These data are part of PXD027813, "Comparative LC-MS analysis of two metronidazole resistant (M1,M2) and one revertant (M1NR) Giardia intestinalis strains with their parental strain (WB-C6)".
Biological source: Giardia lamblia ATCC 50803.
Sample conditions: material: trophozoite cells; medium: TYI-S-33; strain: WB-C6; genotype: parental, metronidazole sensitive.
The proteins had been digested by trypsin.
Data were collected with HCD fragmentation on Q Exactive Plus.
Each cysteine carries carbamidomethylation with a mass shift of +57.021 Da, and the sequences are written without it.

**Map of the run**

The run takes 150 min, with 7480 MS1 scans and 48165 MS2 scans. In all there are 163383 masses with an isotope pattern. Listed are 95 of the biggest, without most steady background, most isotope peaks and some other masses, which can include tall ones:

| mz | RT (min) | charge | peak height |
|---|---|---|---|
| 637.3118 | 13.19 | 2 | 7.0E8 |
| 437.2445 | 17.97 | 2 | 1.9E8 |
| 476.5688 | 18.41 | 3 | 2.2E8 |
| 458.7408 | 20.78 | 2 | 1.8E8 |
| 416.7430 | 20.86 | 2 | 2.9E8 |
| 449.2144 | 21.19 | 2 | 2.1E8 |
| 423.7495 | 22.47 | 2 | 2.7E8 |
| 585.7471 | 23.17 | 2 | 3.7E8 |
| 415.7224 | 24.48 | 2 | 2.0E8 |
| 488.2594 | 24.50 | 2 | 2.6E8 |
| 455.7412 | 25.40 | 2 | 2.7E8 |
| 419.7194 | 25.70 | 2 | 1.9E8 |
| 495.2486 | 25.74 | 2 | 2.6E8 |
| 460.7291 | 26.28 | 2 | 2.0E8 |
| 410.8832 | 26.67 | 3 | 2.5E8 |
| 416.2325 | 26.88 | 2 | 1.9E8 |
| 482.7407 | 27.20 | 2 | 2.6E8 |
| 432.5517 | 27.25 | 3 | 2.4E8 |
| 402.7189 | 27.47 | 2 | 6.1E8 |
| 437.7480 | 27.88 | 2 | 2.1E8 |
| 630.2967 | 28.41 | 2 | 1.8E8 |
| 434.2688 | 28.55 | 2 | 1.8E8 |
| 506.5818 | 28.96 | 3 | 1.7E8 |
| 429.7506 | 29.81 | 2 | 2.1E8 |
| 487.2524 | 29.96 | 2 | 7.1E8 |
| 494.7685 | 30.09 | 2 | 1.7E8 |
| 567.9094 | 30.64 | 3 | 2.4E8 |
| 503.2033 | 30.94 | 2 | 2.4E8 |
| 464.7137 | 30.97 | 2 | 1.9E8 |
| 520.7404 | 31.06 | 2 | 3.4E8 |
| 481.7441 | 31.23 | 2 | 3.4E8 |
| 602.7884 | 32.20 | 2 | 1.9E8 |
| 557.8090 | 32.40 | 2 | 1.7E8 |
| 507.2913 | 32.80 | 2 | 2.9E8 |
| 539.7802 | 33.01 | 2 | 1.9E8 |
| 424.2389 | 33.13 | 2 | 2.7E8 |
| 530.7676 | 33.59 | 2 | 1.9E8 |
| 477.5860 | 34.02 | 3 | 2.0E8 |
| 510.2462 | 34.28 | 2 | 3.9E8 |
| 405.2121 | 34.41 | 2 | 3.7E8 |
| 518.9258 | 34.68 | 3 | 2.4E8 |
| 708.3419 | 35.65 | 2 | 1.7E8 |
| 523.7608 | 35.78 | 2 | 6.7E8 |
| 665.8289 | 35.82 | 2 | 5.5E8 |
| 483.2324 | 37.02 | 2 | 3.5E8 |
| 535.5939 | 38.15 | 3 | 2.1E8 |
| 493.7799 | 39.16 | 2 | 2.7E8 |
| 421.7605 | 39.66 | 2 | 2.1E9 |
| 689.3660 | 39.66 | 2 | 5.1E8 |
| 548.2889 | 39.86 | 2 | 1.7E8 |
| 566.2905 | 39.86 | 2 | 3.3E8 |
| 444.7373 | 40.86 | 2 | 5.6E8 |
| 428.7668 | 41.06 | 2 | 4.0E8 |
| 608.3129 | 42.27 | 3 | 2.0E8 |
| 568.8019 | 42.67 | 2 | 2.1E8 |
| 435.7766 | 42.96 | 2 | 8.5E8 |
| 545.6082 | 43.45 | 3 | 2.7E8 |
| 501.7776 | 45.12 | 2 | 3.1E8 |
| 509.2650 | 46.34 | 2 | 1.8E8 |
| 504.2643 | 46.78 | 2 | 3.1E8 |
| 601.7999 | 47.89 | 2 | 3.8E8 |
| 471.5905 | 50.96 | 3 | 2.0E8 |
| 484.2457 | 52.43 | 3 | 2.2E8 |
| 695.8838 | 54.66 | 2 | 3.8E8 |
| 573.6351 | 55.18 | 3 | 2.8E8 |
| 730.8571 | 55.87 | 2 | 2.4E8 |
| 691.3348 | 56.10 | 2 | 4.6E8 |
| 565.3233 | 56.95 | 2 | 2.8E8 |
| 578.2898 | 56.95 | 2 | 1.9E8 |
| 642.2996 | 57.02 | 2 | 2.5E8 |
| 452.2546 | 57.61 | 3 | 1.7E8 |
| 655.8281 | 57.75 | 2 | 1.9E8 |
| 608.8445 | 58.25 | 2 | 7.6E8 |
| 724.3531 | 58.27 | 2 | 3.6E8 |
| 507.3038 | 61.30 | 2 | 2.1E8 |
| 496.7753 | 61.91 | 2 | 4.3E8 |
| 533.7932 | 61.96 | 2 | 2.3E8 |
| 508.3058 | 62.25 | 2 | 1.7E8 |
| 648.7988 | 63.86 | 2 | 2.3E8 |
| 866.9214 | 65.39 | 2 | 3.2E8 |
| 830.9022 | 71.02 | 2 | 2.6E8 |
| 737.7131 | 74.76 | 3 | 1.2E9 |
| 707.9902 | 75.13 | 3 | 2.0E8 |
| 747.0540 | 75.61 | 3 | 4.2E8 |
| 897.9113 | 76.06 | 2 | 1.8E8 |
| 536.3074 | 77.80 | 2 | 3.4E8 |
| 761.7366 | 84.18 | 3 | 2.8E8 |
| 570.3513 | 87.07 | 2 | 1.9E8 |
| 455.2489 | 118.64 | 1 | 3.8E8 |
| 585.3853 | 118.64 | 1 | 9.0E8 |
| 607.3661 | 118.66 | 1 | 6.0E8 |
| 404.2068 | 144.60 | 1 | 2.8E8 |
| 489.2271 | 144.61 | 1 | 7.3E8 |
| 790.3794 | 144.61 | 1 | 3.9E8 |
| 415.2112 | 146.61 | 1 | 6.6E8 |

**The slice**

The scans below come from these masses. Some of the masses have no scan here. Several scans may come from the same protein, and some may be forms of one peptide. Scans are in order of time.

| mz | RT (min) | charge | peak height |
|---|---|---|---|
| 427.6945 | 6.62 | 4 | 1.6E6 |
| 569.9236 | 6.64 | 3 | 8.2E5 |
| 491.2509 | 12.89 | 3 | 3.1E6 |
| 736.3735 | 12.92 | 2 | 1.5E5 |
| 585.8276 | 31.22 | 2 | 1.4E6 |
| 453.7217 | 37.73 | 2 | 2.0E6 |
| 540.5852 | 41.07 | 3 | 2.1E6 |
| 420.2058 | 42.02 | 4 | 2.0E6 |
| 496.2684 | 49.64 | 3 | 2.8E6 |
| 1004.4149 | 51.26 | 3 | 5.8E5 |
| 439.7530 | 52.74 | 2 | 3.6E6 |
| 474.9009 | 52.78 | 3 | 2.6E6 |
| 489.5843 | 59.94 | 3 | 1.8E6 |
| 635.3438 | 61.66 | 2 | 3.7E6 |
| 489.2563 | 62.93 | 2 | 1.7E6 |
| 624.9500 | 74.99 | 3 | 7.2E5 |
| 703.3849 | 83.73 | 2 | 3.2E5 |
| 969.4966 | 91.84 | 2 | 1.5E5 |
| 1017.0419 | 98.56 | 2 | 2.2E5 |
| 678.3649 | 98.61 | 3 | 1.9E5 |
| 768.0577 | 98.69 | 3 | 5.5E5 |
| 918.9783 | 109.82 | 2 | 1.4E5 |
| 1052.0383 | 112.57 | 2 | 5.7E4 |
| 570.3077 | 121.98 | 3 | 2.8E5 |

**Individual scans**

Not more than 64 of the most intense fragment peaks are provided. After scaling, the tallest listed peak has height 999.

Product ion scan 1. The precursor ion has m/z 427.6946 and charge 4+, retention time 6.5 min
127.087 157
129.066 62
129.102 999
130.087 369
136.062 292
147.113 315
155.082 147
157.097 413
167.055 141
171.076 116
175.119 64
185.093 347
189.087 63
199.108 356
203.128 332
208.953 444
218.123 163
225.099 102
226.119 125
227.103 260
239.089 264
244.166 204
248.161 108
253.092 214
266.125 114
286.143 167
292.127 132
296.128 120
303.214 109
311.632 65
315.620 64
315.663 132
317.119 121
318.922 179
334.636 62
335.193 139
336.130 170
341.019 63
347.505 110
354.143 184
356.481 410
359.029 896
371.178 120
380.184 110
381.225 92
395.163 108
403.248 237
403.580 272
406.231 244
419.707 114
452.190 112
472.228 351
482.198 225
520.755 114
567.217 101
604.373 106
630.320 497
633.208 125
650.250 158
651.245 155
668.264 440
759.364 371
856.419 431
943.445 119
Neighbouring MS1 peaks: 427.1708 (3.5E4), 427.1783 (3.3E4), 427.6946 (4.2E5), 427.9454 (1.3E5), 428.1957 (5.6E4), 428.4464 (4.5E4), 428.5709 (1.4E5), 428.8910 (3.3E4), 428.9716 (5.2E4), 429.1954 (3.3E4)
Interpreted peaks:
  147.113 y1
  248.161 y2
  335.193 y3
  406.231 y4
  630.320 y6
  315.663 y6++
  759.364 y7
  380.184 y7++
  856.419 y8
  286.143 y8+++
  943.445 y9
  472.228 y9++
  520.755 y10++
  347.505 y10+++
  354.143 b3
  482.198 b4
  668.264 b6
  334.636 b6++
  129.102 y1-H2O
  130.087 y1-NH3
  371.178 y7-H2O++
  419.707 y8-H2O++
  336.130 b3-H2O
  650.250 b6-H2O
  651.245 b6-NH3
  189.087 a2
  452.190 internal-HQEG
Best hit: TDHQEGPSPESHASTK - confident
From: Uncharacterized protein (GL50803_0017501, A8B717)

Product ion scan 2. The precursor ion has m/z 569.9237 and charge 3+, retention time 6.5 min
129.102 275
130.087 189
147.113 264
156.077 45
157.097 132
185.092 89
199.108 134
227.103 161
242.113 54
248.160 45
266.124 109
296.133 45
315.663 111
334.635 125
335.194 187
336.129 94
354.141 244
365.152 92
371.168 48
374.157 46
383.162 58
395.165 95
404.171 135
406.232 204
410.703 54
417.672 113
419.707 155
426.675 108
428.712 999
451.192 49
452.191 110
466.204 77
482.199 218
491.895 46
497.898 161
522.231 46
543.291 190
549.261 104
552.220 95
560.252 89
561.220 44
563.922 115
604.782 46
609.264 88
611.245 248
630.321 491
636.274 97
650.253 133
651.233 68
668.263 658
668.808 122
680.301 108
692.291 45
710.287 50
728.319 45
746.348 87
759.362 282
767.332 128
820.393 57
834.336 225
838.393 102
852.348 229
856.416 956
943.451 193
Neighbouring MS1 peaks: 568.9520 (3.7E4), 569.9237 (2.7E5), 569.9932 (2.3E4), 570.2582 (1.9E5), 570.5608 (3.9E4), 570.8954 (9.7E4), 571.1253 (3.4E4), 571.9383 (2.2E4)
The same neutral mass as scan 1, in a different charge state and at about the same time. The peaks in common include that scan's y2, y3, y4, y6, y6++, y7, y8 and y9.
Interpreted peaks:
  147.113 y1
  248.160 y2
  335.194 y3
  406.232 y4
  543.291 y5
  630.321 y6
  315.663 y6++
  759.362 y7
  856.416 y8
  428.712 y8++
  943.451 y9
  549.261 y11++
  746.348 y14++
  497.898 y14+++
  354.141 b3
  482.199 b4
  611.245 b5
  668.263 b6
  334.635 b6++
  383.162 b7++
  852.348 b8
  426.675 b8++
  129.102 y1-H2O
  130.087 y1-NH3
  419.707 y8-H2O++
  604.782 y12-H2O++
  668.808 y13-H2O++
  336.129 b3-H2O
  650.253 b6-H2O
  651.233 b6-NH3
  374.157 b7-H2O++
  834.336 b8-H2O
  417.672 b8-H2O++
  466.204 b9-H2O++
  563.922 p-H2O+++
  157.097 internal-PS-CO
  185.092 internal-PS
  199.108 internal-PE-CO
  227.103 internal-PE
  242.113 internal-GPS
  266.124 internal-HQ
  296.133 internal-SHA
  395.165 internal-HQE
  451.192 internal-PESH
  452.191 internal-HQEG
  522.231 internal-PESHA
  609.264 internal-PESHAS
Best hit: TDHQEGPSPESHASTK - confident
From: Uncharacterized protein (GL50803_0017501, A8B717)

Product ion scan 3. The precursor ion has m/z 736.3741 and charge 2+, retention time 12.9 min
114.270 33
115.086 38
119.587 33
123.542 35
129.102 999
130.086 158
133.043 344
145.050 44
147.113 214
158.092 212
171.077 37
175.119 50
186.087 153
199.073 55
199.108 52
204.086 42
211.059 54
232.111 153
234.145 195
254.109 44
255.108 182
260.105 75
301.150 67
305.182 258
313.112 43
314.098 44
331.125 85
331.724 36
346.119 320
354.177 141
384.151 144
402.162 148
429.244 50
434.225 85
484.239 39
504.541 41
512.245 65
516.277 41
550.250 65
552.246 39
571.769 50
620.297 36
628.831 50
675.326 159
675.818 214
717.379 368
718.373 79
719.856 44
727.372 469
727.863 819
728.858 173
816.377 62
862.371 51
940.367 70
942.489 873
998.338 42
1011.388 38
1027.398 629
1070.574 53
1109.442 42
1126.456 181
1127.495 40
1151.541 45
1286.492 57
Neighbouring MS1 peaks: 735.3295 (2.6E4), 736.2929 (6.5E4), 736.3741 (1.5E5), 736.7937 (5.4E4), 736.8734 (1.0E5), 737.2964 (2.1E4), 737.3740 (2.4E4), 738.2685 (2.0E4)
Interpreted peaks:
  147.113 y1
  234.145 y2
  305.182 y3
  434.225 y4
  717.379 y7
  942.489 y9
  628.831 y12++
  331.125 b3
  402.162 b4
  129.102 y1-H2O
  130.086 y1-NH3
  199.073 b2-NH3
  313.112 b3-H2O
  314.098 b3-NH3
  384.151 b4-H2O
  512.245 b5-H2O
  727.372 p-H2O++
  727.863 p-NH3++
  484.239 internal-PSVEA
Best hit: QSDAKPQPSVEASK - confident
From: Uncharacterized protein (GL50803_0017501, A8B717)

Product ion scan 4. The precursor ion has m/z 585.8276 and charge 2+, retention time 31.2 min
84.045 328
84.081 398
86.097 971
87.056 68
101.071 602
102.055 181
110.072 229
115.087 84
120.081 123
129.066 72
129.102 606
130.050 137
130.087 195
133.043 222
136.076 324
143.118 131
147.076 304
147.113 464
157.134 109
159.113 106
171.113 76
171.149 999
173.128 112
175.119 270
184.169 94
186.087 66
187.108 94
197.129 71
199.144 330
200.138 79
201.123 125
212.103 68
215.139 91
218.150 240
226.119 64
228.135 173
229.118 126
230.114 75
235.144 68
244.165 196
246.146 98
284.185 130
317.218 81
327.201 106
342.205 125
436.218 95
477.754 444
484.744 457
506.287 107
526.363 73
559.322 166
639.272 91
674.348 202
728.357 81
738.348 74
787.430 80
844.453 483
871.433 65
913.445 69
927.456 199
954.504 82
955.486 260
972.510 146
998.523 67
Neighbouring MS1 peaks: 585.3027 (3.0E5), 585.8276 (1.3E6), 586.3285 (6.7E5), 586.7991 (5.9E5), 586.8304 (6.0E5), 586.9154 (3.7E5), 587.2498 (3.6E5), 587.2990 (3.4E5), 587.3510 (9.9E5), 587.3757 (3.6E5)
Interpreted peaks:
  147.113 y1
  218.150 y2
  317.218 y3
  559.322 y5
  674.348 y6
  787.430 y7
  844.453 y8
  972.510 y9
  199.144 b2
  327.201 b3
  129.102 y1-H2O
  130.087 y1-NH3
  200.138 y2-H2O
  201.123 y2-NH3
  954.504 y9-H2O
  955.486 y9-NH3
  477.754 y9-H2O++
  171.149 a2
  143.118 internal-GL-CO
  171.113 internal-GL
  186.087 internal-QG
  228.135 internal-VQ
  229.118 internal-LD
  84.045 imm(Q-NH3)
  84.081 imm(K-NH3)
  86.097 imm(L/I)
  87.056 imm(N)
  101.071 imm(Q)
Best hit: VVQGLDNQVAK - confident
From: CCAAT-box-binding transcription factor (GL50803_00101594, A8BGN3)

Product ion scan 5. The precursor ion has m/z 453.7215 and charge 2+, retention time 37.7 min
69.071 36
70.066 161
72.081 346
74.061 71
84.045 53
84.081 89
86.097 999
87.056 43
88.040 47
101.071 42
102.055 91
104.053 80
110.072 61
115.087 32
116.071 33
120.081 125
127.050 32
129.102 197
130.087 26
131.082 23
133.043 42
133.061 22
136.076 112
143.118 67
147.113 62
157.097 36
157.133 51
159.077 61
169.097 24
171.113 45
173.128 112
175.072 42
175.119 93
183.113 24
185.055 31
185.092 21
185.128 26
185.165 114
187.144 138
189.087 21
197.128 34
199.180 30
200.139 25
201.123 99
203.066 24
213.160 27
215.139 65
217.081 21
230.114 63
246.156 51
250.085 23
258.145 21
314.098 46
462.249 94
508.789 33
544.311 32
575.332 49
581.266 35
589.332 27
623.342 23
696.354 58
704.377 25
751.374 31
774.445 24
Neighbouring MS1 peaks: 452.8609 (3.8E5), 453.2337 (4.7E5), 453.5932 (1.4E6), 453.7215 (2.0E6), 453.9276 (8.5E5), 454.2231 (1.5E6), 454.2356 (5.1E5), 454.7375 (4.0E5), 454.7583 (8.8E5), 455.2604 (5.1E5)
Interpreted peaks:
  175.119 y1
  462.249 y4
  575.332 y5
  704.377 y6
  203.066 b2
  185.055 b2-H2O
  314.098 b3-H2O
  88.040 a1
  175.072 a2
  72.081 imm(V)
  84.045 imm(E-H2O)
  86.097 imm(L/I)
  102.055 imm(E)
  104.053 imm(M)
Best hit: DSEIGVMR - likely
From: Ankyrin repeat protein 1 (GL50803_0016820, A8BDU6), if the peptide is right

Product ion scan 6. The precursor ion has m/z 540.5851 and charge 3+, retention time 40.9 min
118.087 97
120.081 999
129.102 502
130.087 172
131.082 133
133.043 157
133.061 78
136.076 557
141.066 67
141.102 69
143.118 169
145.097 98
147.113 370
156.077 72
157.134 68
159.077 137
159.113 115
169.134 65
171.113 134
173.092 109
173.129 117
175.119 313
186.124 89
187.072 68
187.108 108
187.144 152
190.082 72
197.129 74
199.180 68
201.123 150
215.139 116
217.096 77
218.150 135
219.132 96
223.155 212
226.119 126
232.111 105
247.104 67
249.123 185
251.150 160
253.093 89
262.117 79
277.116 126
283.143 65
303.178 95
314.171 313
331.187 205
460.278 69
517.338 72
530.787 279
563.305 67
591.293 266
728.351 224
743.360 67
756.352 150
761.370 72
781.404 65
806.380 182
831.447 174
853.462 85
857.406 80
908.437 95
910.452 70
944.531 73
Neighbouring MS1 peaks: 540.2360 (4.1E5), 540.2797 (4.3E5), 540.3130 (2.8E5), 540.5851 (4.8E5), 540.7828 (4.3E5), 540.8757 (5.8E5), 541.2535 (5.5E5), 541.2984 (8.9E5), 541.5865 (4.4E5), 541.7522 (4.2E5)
Interpreted peaks:
  175.119 y1
  591.293 y5
  728.351 y6
  262.117 b2
  120.081 imm(F)
  133.043 imm(C(cam))
Best hit: FNNSGCLVHPMTSR - likely
From: Eukaryotic translation initiation factor 6 (EIF6, A8B8Z3), if the peptide is right

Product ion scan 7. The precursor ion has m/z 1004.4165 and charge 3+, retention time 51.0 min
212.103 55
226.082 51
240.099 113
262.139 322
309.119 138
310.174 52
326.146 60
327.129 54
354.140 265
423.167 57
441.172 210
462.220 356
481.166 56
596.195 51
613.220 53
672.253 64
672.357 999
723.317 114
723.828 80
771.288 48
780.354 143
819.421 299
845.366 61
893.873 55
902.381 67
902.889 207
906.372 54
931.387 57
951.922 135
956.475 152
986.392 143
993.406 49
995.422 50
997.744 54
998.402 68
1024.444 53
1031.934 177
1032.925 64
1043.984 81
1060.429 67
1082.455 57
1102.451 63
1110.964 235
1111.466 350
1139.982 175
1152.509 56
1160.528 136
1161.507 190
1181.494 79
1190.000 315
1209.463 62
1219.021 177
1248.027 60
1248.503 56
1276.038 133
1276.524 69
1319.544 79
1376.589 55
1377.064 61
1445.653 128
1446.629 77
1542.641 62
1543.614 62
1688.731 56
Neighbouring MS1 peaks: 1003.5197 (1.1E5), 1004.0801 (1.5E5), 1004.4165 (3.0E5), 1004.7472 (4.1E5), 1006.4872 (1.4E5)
Interpreted peaks: none made
Best hit: unknown

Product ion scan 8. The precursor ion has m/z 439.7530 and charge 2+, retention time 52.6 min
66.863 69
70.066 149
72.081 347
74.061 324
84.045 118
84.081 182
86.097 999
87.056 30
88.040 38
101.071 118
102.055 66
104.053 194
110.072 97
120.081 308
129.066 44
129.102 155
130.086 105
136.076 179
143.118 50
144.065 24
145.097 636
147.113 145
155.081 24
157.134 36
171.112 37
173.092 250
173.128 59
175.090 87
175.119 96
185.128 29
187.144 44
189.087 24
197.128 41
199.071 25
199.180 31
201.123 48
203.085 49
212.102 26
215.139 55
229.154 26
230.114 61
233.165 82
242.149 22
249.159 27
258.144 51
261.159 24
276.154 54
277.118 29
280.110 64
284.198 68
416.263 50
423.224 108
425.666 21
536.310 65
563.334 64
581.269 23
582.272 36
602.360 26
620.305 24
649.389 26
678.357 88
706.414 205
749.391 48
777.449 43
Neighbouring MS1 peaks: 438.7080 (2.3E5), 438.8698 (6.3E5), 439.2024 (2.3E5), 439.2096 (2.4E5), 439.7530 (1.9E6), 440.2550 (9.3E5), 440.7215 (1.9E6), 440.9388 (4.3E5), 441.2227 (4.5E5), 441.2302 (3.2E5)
Interpreted peaks:
  147.113 y1
  536.310 y4
  706.414 y6
  777.449 y7
  173.092 b2
  129.102 y1-H2O
  130.086 y1-NH3
  155.081 b2-H2O
  74.061 a1
  145.097 a2
  143.118 internal-LG-CO
  157.134 internal-AL-CO
  171.112 internal-LG
  185.128 internal-AL
  233.165 internal-FL-CO
  242.149 internal-ALG
  261.159 internal-FL
  277.118 internal-EF
  84.045 imm(E-H2O)
  84.081 imm(K-NH3)
  86.097 imm(L/I)
  102.055 imm(E)
  120.081 imm(F)
Best hit: TALGEFLK - possible; else TAGLEFLK - unlikely
Two adjacent residues could be the other way round.
From: Putative ATP-binding protein (DHA2_17508, V6TJM6), if the peptide is right
Looks chimeric with: MADFGLAR [z=2] - y1 175.119, b2 203.085, y4 416.263, y5 563.334, y6 678.357, y7 749.391

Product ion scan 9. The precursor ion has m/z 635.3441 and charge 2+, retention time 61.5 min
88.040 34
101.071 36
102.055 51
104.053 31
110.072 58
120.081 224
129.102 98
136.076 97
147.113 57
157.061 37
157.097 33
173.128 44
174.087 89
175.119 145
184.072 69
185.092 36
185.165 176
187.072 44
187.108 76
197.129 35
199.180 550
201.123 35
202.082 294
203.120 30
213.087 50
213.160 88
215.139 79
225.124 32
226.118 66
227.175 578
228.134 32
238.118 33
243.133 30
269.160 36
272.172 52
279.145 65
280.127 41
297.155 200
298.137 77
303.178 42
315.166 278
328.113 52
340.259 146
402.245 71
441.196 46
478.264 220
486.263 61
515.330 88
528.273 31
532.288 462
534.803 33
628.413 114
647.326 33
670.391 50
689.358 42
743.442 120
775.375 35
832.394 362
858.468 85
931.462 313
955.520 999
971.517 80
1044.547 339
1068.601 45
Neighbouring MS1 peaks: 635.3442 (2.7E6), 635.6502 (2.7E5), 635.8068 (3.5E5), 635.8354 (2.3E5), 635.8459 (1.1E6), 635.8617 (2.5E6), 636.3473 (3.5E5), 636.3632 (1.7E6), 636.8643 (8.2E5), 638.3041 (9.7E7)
Interpreted peaks:
  175.119 y1
  303.178 y2
  402.245 y3
  515.330 y4
  628.413 y5
  743.442 y6
  858.468 y7
  955.520 y8
  478.264 y8++
  1068.601 y9
  534.803 y9++
  202.082 b2
  315.166 b3
  184.072 b2-H2O
  297.155 b3-H2O
  298.137 b3-NH3
  174.087 a2
  328.113 internal-PDD
  441.196 internal-LPDD
  88.040 imm(D)
  101.071 imm(Q)
Best hit: NSLPDDIIVQR - confident
From: Eukaryotic translation initiation factor 6 (EIF6, A8B8Z3)

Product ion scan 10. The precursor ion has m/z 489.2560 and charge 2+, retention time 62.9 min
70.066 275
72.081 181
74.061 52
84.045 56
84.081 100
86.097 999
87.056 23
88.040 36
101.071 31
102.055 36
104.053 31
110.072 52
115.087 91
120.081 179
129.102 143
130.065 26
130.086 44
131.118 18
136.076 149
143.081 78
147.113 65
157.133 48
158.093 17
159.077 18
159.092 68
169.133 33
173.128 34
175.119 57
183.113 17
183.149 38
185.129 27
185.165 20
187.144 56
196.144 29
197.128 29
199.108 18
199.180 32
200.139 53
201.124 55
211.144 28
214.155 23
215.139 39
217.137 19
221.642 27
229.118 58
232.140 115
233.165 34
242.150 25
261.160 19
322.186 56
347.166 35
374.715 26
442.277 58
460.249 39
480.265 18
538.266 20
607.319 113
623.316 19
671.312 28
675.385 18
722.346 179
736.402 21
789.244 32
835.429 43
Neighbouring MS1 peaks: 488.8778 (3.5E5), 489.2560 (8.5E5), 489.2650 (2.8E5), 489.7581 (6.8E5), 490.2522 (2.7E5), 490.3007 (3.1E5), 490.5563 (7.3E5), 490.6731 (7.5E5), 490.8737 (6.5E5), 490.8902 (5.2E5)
Interpreted peaks:
  175.119 y1
  232.140 y2
  347.166 y3
  460.249 y4
  607.319 y5
  722.346 y6
  835.429 y7
  143.081 b2
  158.093 y1-NH3
  115.087 a2
  157.133 internal-AI-CO
  185.129 internal-AI
  201.124 internal-ID-CO
  229.118 internal-ID
  233.165 internal-FI-CO
  261.160 internal-FI
  86.097 imm(L/I)
  88.040 imm(D)
  120.081 imm(F)
Best hit: AAIDFIDGR - confident
From: CCAAT-box-binding transcription factor (GL50803_00101594, A8BGN3)

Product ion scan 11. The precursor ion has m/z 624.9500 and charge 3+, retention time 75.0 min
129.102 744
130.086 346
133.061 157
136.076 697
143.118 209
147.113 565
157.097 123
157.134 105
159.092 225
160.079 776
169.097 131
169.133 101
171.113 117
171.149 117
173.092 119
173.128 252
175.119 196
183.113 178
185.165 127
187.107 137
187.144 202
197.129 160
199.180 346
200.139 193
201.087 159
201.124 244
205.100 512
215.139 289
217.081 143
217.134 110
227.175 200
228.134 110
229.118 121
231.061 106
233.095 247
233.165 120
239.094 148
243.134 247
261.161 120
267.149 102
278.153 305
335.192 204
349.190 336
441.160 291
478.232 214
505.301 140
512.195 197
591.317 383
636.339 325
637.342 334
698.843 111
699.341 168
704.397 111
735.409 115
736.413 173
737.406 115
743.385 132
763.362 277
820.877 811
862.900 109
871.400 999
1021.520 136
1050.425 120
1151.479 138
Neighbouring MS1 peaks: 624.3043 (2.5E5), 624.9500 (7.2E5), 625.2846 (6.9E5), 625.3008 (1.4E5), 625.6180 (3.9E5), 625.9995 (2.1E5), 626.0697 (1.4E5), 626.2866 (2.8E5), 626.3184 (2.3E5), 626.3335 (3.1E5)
Interpreted peaks:
  147.113 y1
  278.153 y2
  349.190 y3
  478.232 y4
  591.317 y5
  704.397 y6
  698.843 y11++
  763.362 y12++
  820.877 y13++
  871.400 y14++
  233.095 b2
  129.102 y1-H2O
  130.086 y1-NH3
  205.100 a2
  136.076 imm(Y)
  699.341 y11++ isotope
Best hit: MTDEERDEYILEAMK - confident
From: CCAAT-box-binding transcription factor (GL50803_00101594, A8BGN3)

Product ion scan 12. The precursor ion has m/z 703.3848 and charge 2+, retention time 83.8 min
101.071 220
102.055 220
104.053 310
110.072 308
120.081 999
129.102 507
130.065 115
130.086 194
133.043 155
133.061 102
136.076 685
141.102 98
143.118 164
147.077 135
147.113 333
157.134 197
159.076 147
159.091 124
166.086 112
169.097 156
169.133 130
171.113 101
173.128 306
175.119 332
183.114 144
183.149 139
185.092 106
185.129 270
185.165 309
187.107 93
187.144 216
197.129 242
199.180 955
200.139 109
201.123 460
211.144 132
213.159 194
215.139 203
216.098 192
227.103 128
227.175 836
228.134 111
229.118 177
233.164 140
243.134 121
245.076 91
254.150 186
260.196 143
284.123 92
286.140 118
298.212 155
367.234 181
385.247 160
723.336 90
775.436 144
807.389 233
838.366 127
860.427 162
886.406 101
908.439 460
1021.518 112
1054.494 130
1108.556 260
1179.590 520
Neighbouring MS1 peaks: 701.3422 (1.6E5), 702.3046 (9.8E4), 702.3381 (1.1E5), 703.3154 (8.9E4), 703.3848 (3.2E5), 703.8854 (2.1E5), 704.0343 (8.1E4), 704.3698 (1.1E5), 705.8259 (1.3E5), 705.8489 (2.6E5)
Interpreted peaks:
  147.113 y1
  260.196 y2
  807.389 y7
  908.439 y8
  1021.518 y9
  1108.556 y10
  1179.590 y11
  227.175 b2
  298.212 b3
  385.247 b4
  129.102 y1-H2O
  130.086 y1-NH3
  367.234 b4-H2O
  199.180 a2
  102.055 imm(E)
  104.053 imm(M)
Best hit: LLASITSEMAELK - confident
From: Ankyrin repeat protein 1 (GL50803_0016820, A8BDU6)

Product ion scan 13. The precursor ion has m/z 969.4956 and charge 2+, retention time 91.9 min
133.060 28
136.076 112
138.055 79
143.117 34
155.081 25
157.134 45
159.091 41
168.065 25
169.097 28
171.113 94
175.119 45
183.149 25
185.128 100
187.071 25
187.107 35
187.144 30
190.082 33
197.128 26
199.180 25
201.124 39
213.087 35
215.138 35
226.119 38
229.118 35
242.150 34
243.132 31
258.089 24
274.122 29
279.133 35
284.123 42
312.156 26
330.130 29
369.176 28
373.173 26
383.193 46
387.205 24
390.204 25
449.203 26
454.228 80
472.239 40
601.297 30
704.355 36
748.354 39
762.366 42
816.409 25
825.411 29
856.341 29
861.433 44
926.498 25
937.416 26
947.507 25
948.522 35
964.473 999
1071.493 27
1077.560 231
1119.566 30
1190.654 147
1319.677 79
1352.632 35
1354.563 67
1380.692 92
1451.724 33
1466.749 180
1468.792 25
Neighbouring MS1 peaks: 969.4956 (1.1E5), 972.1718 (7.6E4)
Interpreted peaks:
  175.119 y1
  704.355 y6
  964.473 y8
  1077.560 y9
  1319.677 y11
  1466.749 y12
  171.113 b2
  472.239 b5
  748.354 b7
  861.433 b8
  383.193 b4-H2O
  454.228 b5-H2O
  601.297 b6-H2O
  143.117 a2
  201.124 internal-VE-CO
  215.138 internal-EL-CO
  229.118 internal-VE
  243.132 internal-EL
  390.204 internal-FEL
  449.203 internal-ETAF
  136.076 imm(Y)
Best hit: AVETAFELLPYPTTTER - confident
From: CCAAT-box-binding transcription factor (GL50803_00101594, A8BGN3)

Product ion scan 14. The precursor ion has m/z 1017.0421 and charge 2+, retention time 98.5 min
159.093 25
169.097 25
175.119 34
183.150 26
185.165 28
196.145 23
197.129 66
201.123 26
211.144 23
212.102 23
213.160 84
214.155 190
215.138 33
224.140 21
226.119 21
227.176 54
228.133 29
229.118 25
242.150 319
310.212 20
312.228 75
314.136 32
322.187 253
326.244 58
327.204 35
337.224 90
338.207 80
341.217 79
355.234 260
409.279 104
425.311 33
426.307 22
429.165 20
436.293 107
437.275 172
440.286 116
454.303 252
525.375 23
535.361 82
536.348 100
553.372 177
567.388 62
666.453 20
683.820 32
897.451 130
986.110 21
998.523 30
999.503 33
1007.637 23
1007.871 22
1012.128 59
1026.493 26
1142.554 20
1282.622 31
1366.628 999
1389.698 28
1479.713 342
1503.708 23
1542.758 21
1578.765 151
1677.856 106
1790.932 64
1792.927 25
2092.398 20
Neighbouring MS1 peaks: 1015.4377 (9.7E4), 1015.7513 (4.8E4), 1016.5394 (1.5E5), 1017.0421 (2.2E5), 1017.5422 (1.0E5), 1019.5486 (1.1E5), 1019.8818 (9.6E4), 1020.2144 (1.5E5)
Interpreted peaks:
  175.119 y1
  322.187 y2
  897.451 y7
  1026.493 y8
  1366.628 y11
  683.820 y11++
  1479.713 y12
  1578.765 y13
  1677.856 y14
  1790.932 y15
  242.150 b2
  355.234 b3
  454.303 b4
  553.372 b5
  666.453 b6
  224.140 b2-H2O
  337.224 b3-H2O
  338.207 b3-NH3
  436.293 b4-H2O
  437.275 b4-NH3
  535.361 b5-H2O
  536.348 b5-NH3
  214.155 a2
  426.307 a4
  525.375 a5
  183.150 internal-LP-CO
  185.165 internal-IV-CO
  211.144 internal-LP
  212.102 internal-PN
  213.160 internal-IV
  227.176 internal-II
  310.212 internal-VLP
  312.228 internal-IVV
  326.244 internal-IIV
  409.279 internal-VVLP
  425.311 internal-IIVV
Best hit: QIIVVLPNEEPIYSDFR via the M+1 peak - confident
From: Uncharacterized protein (GL50803_0017501, A8B717)

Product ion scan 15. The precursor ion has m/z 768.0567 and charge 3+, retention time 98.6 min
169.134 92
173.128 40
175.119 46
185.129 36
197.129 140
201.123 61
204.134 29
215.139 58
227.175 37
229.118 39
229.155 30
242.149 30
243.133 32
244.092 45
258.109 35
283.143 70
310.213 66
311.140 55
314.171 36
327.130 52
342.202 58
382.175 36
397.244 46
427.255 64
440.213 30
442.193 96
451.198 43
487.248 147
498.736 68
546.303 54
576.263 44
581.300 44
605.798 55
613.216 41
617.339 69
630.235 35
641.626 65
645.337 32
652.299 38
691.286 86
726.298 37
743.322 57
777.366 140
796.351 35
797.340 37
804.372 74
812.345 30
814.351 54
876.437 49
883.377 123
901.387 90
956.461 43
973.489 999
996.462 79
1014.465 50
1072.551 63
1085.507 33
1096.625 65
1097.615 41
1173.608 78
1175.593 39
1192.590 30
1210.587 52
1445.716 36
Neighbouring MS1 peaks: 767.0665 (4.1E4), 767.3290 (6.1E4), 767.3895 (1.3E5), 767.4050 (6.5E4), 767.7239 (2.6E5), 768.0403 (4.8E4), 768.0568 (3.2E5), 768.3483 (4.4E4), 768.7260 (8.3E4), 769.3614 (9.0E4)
Interpreted peaks:
  175.119 y1
  546.303 y5
  617.339 y6
  777.366 y7
  876.437 y8
  973.489 y9
  487.248 y9++
  1072.551 y10
  1173.608 y11
  258.109 b2
  630.235 b5
  743.322 b6
  814.351 b7
  901.387 b8
  1014.465 b9
  956.461 y9-NH3
  613.216 b5-NH3
  726.298 b6-NH3
  796.351 b7-H2O
  797.340 b7-NH3
  883.377 b8-H2O
  996.462 b9-H2O
  1210.587 b11-H2O
  169.134 internal-VP-CO
  173.128 internal-SL-CO
  185.129 internal-LA
  197.129 internal-VP
  201.123 internal-SL
  215.139 internal-LT
  227.175 internal-LL
  243.133 internal-EL
  244.092 internal-QD
  314.171 internal-ELA
  397.244 internal-TVPV
Best hit: QEQDELASLLTVPVCAGTVNR via the M+2 peak - confident
From: Eukaryotic translation initiation factor 6 (EIF6, A8B8Z3)

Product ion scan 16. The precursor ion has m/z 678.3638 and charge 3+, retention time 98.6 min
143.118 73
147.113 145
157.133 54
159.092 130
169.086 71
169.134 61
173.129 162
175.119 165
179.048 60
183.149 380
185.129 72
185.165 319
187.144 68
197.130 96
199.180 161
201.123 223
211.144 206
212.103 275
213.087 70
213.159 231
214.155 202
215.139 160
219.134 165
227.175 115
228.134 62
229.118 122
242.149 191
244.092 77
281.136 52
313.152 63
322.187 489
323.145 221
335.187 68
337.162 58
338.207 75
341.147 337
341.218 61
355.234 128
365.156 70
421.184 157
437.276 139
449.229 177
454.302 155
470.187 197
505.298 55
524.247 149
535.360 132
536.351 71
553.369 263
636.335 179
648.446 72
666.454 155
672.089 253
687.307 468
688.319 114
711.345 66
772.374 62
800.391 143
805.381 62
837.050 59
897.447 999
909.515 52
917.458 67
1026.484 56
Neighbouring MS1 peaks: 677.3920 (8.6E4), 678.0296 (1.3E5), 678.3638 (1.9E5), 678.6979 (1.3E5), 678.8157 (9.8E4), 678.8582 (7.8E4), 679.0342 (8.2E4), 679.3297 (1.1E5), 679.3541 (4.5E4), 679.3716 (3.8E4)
Interpreted peaks:
  175.119 y1
  322.187 y2
  524.247 y4
  687.307 y5
  800.391 y6
  897.447 y7
  449.229 y7++
  1026.484 y8
  242.149 b2
  355.234 b3
  454.302 b4
  553.369 b5
  666.454 b6
  338.207 b3-NH3
  437.276 b4-NH3
  535.360 b5-H2O
  648.446 b6-H2O
  214.155 a2
  183.149 internal-LP-CO
  185.165 internal-IV-CO
  199.180 internal-II-CO
  211.144 internal-LP
  212.103 internal-PN
  213.159 internal-IV
  227.175 internal-II
  244.092 internal-NE
  341.147 internal-PNE
  470.187 internal-PNEE
Best hit: QIIVVLPNEEPIYSDFR via the M+1 peak - confident
From: Uncharacterized protein (GL50803_0017501, A8B717)

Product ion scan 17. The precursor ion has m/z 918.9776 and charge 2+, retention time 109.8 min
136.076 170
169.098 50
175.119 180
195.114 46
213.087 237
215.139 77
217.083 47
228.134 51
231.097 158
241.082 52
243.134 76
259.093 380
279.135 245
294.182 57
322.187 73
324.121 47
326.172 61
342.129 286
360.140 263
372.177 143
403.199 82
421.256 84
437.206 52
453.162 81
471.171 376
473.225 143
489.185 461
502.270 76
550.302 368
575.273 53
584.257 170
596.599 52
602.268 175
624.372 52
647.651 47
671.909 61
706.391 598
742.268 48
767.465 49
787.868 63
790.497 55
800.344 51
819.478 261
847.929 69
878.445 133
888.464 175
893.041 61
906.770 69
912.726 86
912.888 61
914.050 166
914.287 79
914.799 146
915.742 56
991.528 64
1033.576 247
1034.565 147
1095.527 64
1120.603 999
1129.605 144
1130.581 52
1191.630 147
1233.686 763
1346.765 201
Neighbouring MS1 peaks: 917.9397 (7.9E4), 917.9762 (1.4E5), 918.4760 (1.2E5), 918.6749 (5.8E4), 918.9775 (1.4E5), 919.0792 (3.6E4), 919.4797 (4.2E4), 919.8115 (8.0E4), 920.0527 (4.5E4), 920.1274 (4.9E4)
Interpreted peaks:
  175.119 y1
  322.187 y2
  421.256 y3
  550.302 y4
  706.391 y6
  819.478 y7
  1033.576 y9
  1120.603 y10
  1233.686 y11
  1346.765 y12
  231.097 b2
  360.140 b3
  489.185 b4
  602.268 b5
  213.087 b2-H2O
  342.129 b3-H2O
  471.171 b4-H2O
  584.257 b5-H2O
  215.139 internal-EI-CO
  241.082 internal-EE-H2O
  243.134 internal-EI
  259.093 internal-EE
  372.177 internal-EEI
  473.225 internal-TEEI
Best hit: ETEEIISDVLGVEVFR via the M+2 peak - confident
From: Eukaryotic translation initiation factor 6 (EIF6, A8B8Z3)

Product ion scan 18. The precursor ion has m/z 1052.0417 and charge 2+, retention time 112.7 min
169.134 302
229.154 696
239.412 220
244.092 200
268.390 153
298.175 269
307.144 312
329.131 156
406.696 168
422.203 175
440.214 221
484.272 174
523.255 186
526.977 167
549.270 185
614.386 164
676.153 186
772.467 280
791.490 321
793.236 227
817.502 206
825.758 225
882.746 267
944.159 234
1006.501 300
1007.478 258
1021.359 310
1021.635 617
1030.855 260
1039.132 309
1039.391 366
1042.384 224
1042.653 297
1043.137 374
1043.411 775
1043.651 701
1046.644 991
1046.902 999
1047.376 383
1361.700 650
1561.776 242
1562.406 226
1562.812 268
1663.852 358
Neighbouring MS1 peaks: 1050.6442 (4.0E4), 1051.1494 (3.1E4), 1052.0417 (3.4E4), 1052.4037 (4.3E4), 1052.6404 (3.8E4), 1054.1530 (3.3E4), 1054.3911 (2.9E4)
Interpreted peaks:
  307.144 y2
  549.270 y4
  1361.700 y11
  244.092 b2
  440.214 b4
  422.203 b4-H2O
  523.255 b5-H2O
Best hit: ENPVTSIELLTNLEELCK via the M+1 peak - probable
From: CCAAT-box-binding transcription factor (GL50803_00101594, A8BGN3)

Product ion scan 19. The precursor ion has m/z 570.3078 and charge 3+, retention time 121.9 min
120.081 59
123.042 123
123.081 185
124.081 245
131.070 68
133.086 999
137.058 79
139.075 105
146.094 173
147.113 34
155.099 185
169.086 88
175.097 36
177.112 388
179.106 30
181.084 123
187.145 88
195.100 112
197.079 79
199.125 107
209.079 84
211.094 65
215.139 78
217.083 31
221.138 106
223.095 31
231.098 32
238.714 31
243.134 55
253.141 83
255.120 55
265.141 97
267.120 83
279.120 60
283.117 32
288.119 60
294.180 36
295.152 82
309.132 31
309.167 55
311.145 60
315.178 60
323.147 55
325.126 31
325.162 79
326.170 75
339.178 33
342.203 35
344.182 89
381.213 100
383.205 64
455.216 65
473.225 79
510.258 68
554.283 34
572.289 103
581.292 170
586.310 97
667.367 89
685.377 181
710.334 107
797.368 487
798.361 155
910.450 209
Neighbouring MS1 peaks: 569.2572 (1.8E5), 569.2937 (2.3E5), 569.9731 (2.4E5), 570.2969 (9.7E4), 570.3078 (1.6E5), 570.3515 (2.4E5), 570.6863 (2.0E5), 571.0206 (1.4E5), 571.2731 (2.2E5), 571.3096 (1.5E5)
Interpreted peaks: none made
Best hit: none found
Part of the spectrum fits: ITELEVLLSEAESFK [z=3] - y1 147.113, b2 215.139, y2 294.180, b3 344.182, y3 381.213, y4 510.258, y5 581.292, b5 586.310, b6 685.377, y6 710.334, y7 797.368, y8 910.450

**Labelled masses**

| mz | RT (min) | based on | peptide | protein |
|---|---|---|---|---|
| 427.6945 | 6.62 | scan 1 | TDHQEGPSPESHASTK | Uncharacterized protein (A8B717) |
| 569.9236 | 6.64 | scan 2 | TDHQEGPSPESHASTK | Uncharacterized protein (A8B717) |
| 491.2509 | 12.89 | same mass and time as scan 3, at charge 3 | QSDAKPQPSVEASK | Uncharacterized protein (A8B717) |
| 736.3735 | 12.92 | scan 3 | QSDAKPQPSVEASK | Uncharacterized protein (A8B717) |
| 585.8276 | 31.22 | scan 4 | VVQGLDNQVAK | CCAAT-box-binding transcription factor (A8BGN3) |
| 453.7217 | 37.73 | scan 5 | DSEIGVMR (uncertain) | Ankyrin repeat protein 1 (A8BDU6), if the peptide is right |
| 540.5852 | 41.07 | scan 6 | FNNSGCLVHPMTSR (uncertain) | EIF6, if the peptide is right |
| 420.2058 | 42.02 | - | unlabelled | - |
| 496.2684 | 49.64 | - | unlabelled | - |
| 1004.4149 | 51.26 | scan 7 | unlabelled | - |
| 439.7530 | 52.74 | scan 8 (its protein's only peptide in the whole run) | TALGEFLK (uncertain) | Putative ATP-binding protein (V6TJM6), if the peptide is right (rests on one peptide) |
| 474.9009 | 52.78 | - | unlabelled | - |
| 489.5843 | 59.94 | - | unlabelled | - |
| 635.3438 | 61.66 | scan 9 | NSLPDDIIVQR | EIF6 |
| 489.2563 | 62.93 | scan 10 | AAIDFIDGR | CCAAT-box-binding transcription factor (A8BGN3) |
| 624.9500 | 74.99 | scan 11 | MTDEERDEYILEAMK | CCAAT-box-binding transcription factor (A8BGN3) |
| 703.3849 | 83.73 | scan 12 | LLASITSEMAELK | Ankyrin repeat protein 1 (A8BDU6) |
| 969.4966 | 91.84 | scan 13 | AVETAFELLPYPTTTER | CCAAT-box-binding transcription factor (A8BGN3) |
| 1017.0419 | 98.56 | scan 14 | QIIVVLPNEEPIYSDFR via the M+1 peak | Uncharacterized protein (A8B717) |
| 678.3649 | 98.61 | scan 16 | QIIVVLPNEEPIYSDFR via the M+1 peak | Uncharacterized protein (A8B717) |
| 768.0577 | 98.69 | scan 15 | QEQDELASLLTVPVCAGTVNR via the M+2 peak | EIF6 |
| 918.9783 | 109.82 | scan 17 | ETEEIISDVLGVEVFR via the M+2 peak | EIF6 |
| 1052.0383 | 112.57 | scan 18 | ENPVTSIELLTNLEELCK via the M+1 peak | CCAAT-box-binding transcription factor (A8BGN3) |
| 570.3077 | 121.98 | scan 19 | unlabelled | - |

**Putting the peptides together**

- Scans 1, 2, 3, 14 and 16: 3 peptides of Uncharacterized protein (GL50803_0017501, A8B717). These scans cover residues 393-406, 460-475 and 479-495 of its 509 residues.
- Scans 4, 10, 11, 13 and 18: 5 peptides of CCAAT-box-binding transcription factor (GL50803_00101594, A8BGN3). These scans cover residues 93-110, 199-215, 446-456, 727-735 and 818-832 of its 1059 residues.
- Scans 9, 15 and 17: 3 peptides of Eukaryotic translation initiation factor 6 (EIF6, A8B8Z3). These scans cover residues 87-97, 125-140 and 169-189 of its 246 residues. Scan 6 may belong here too.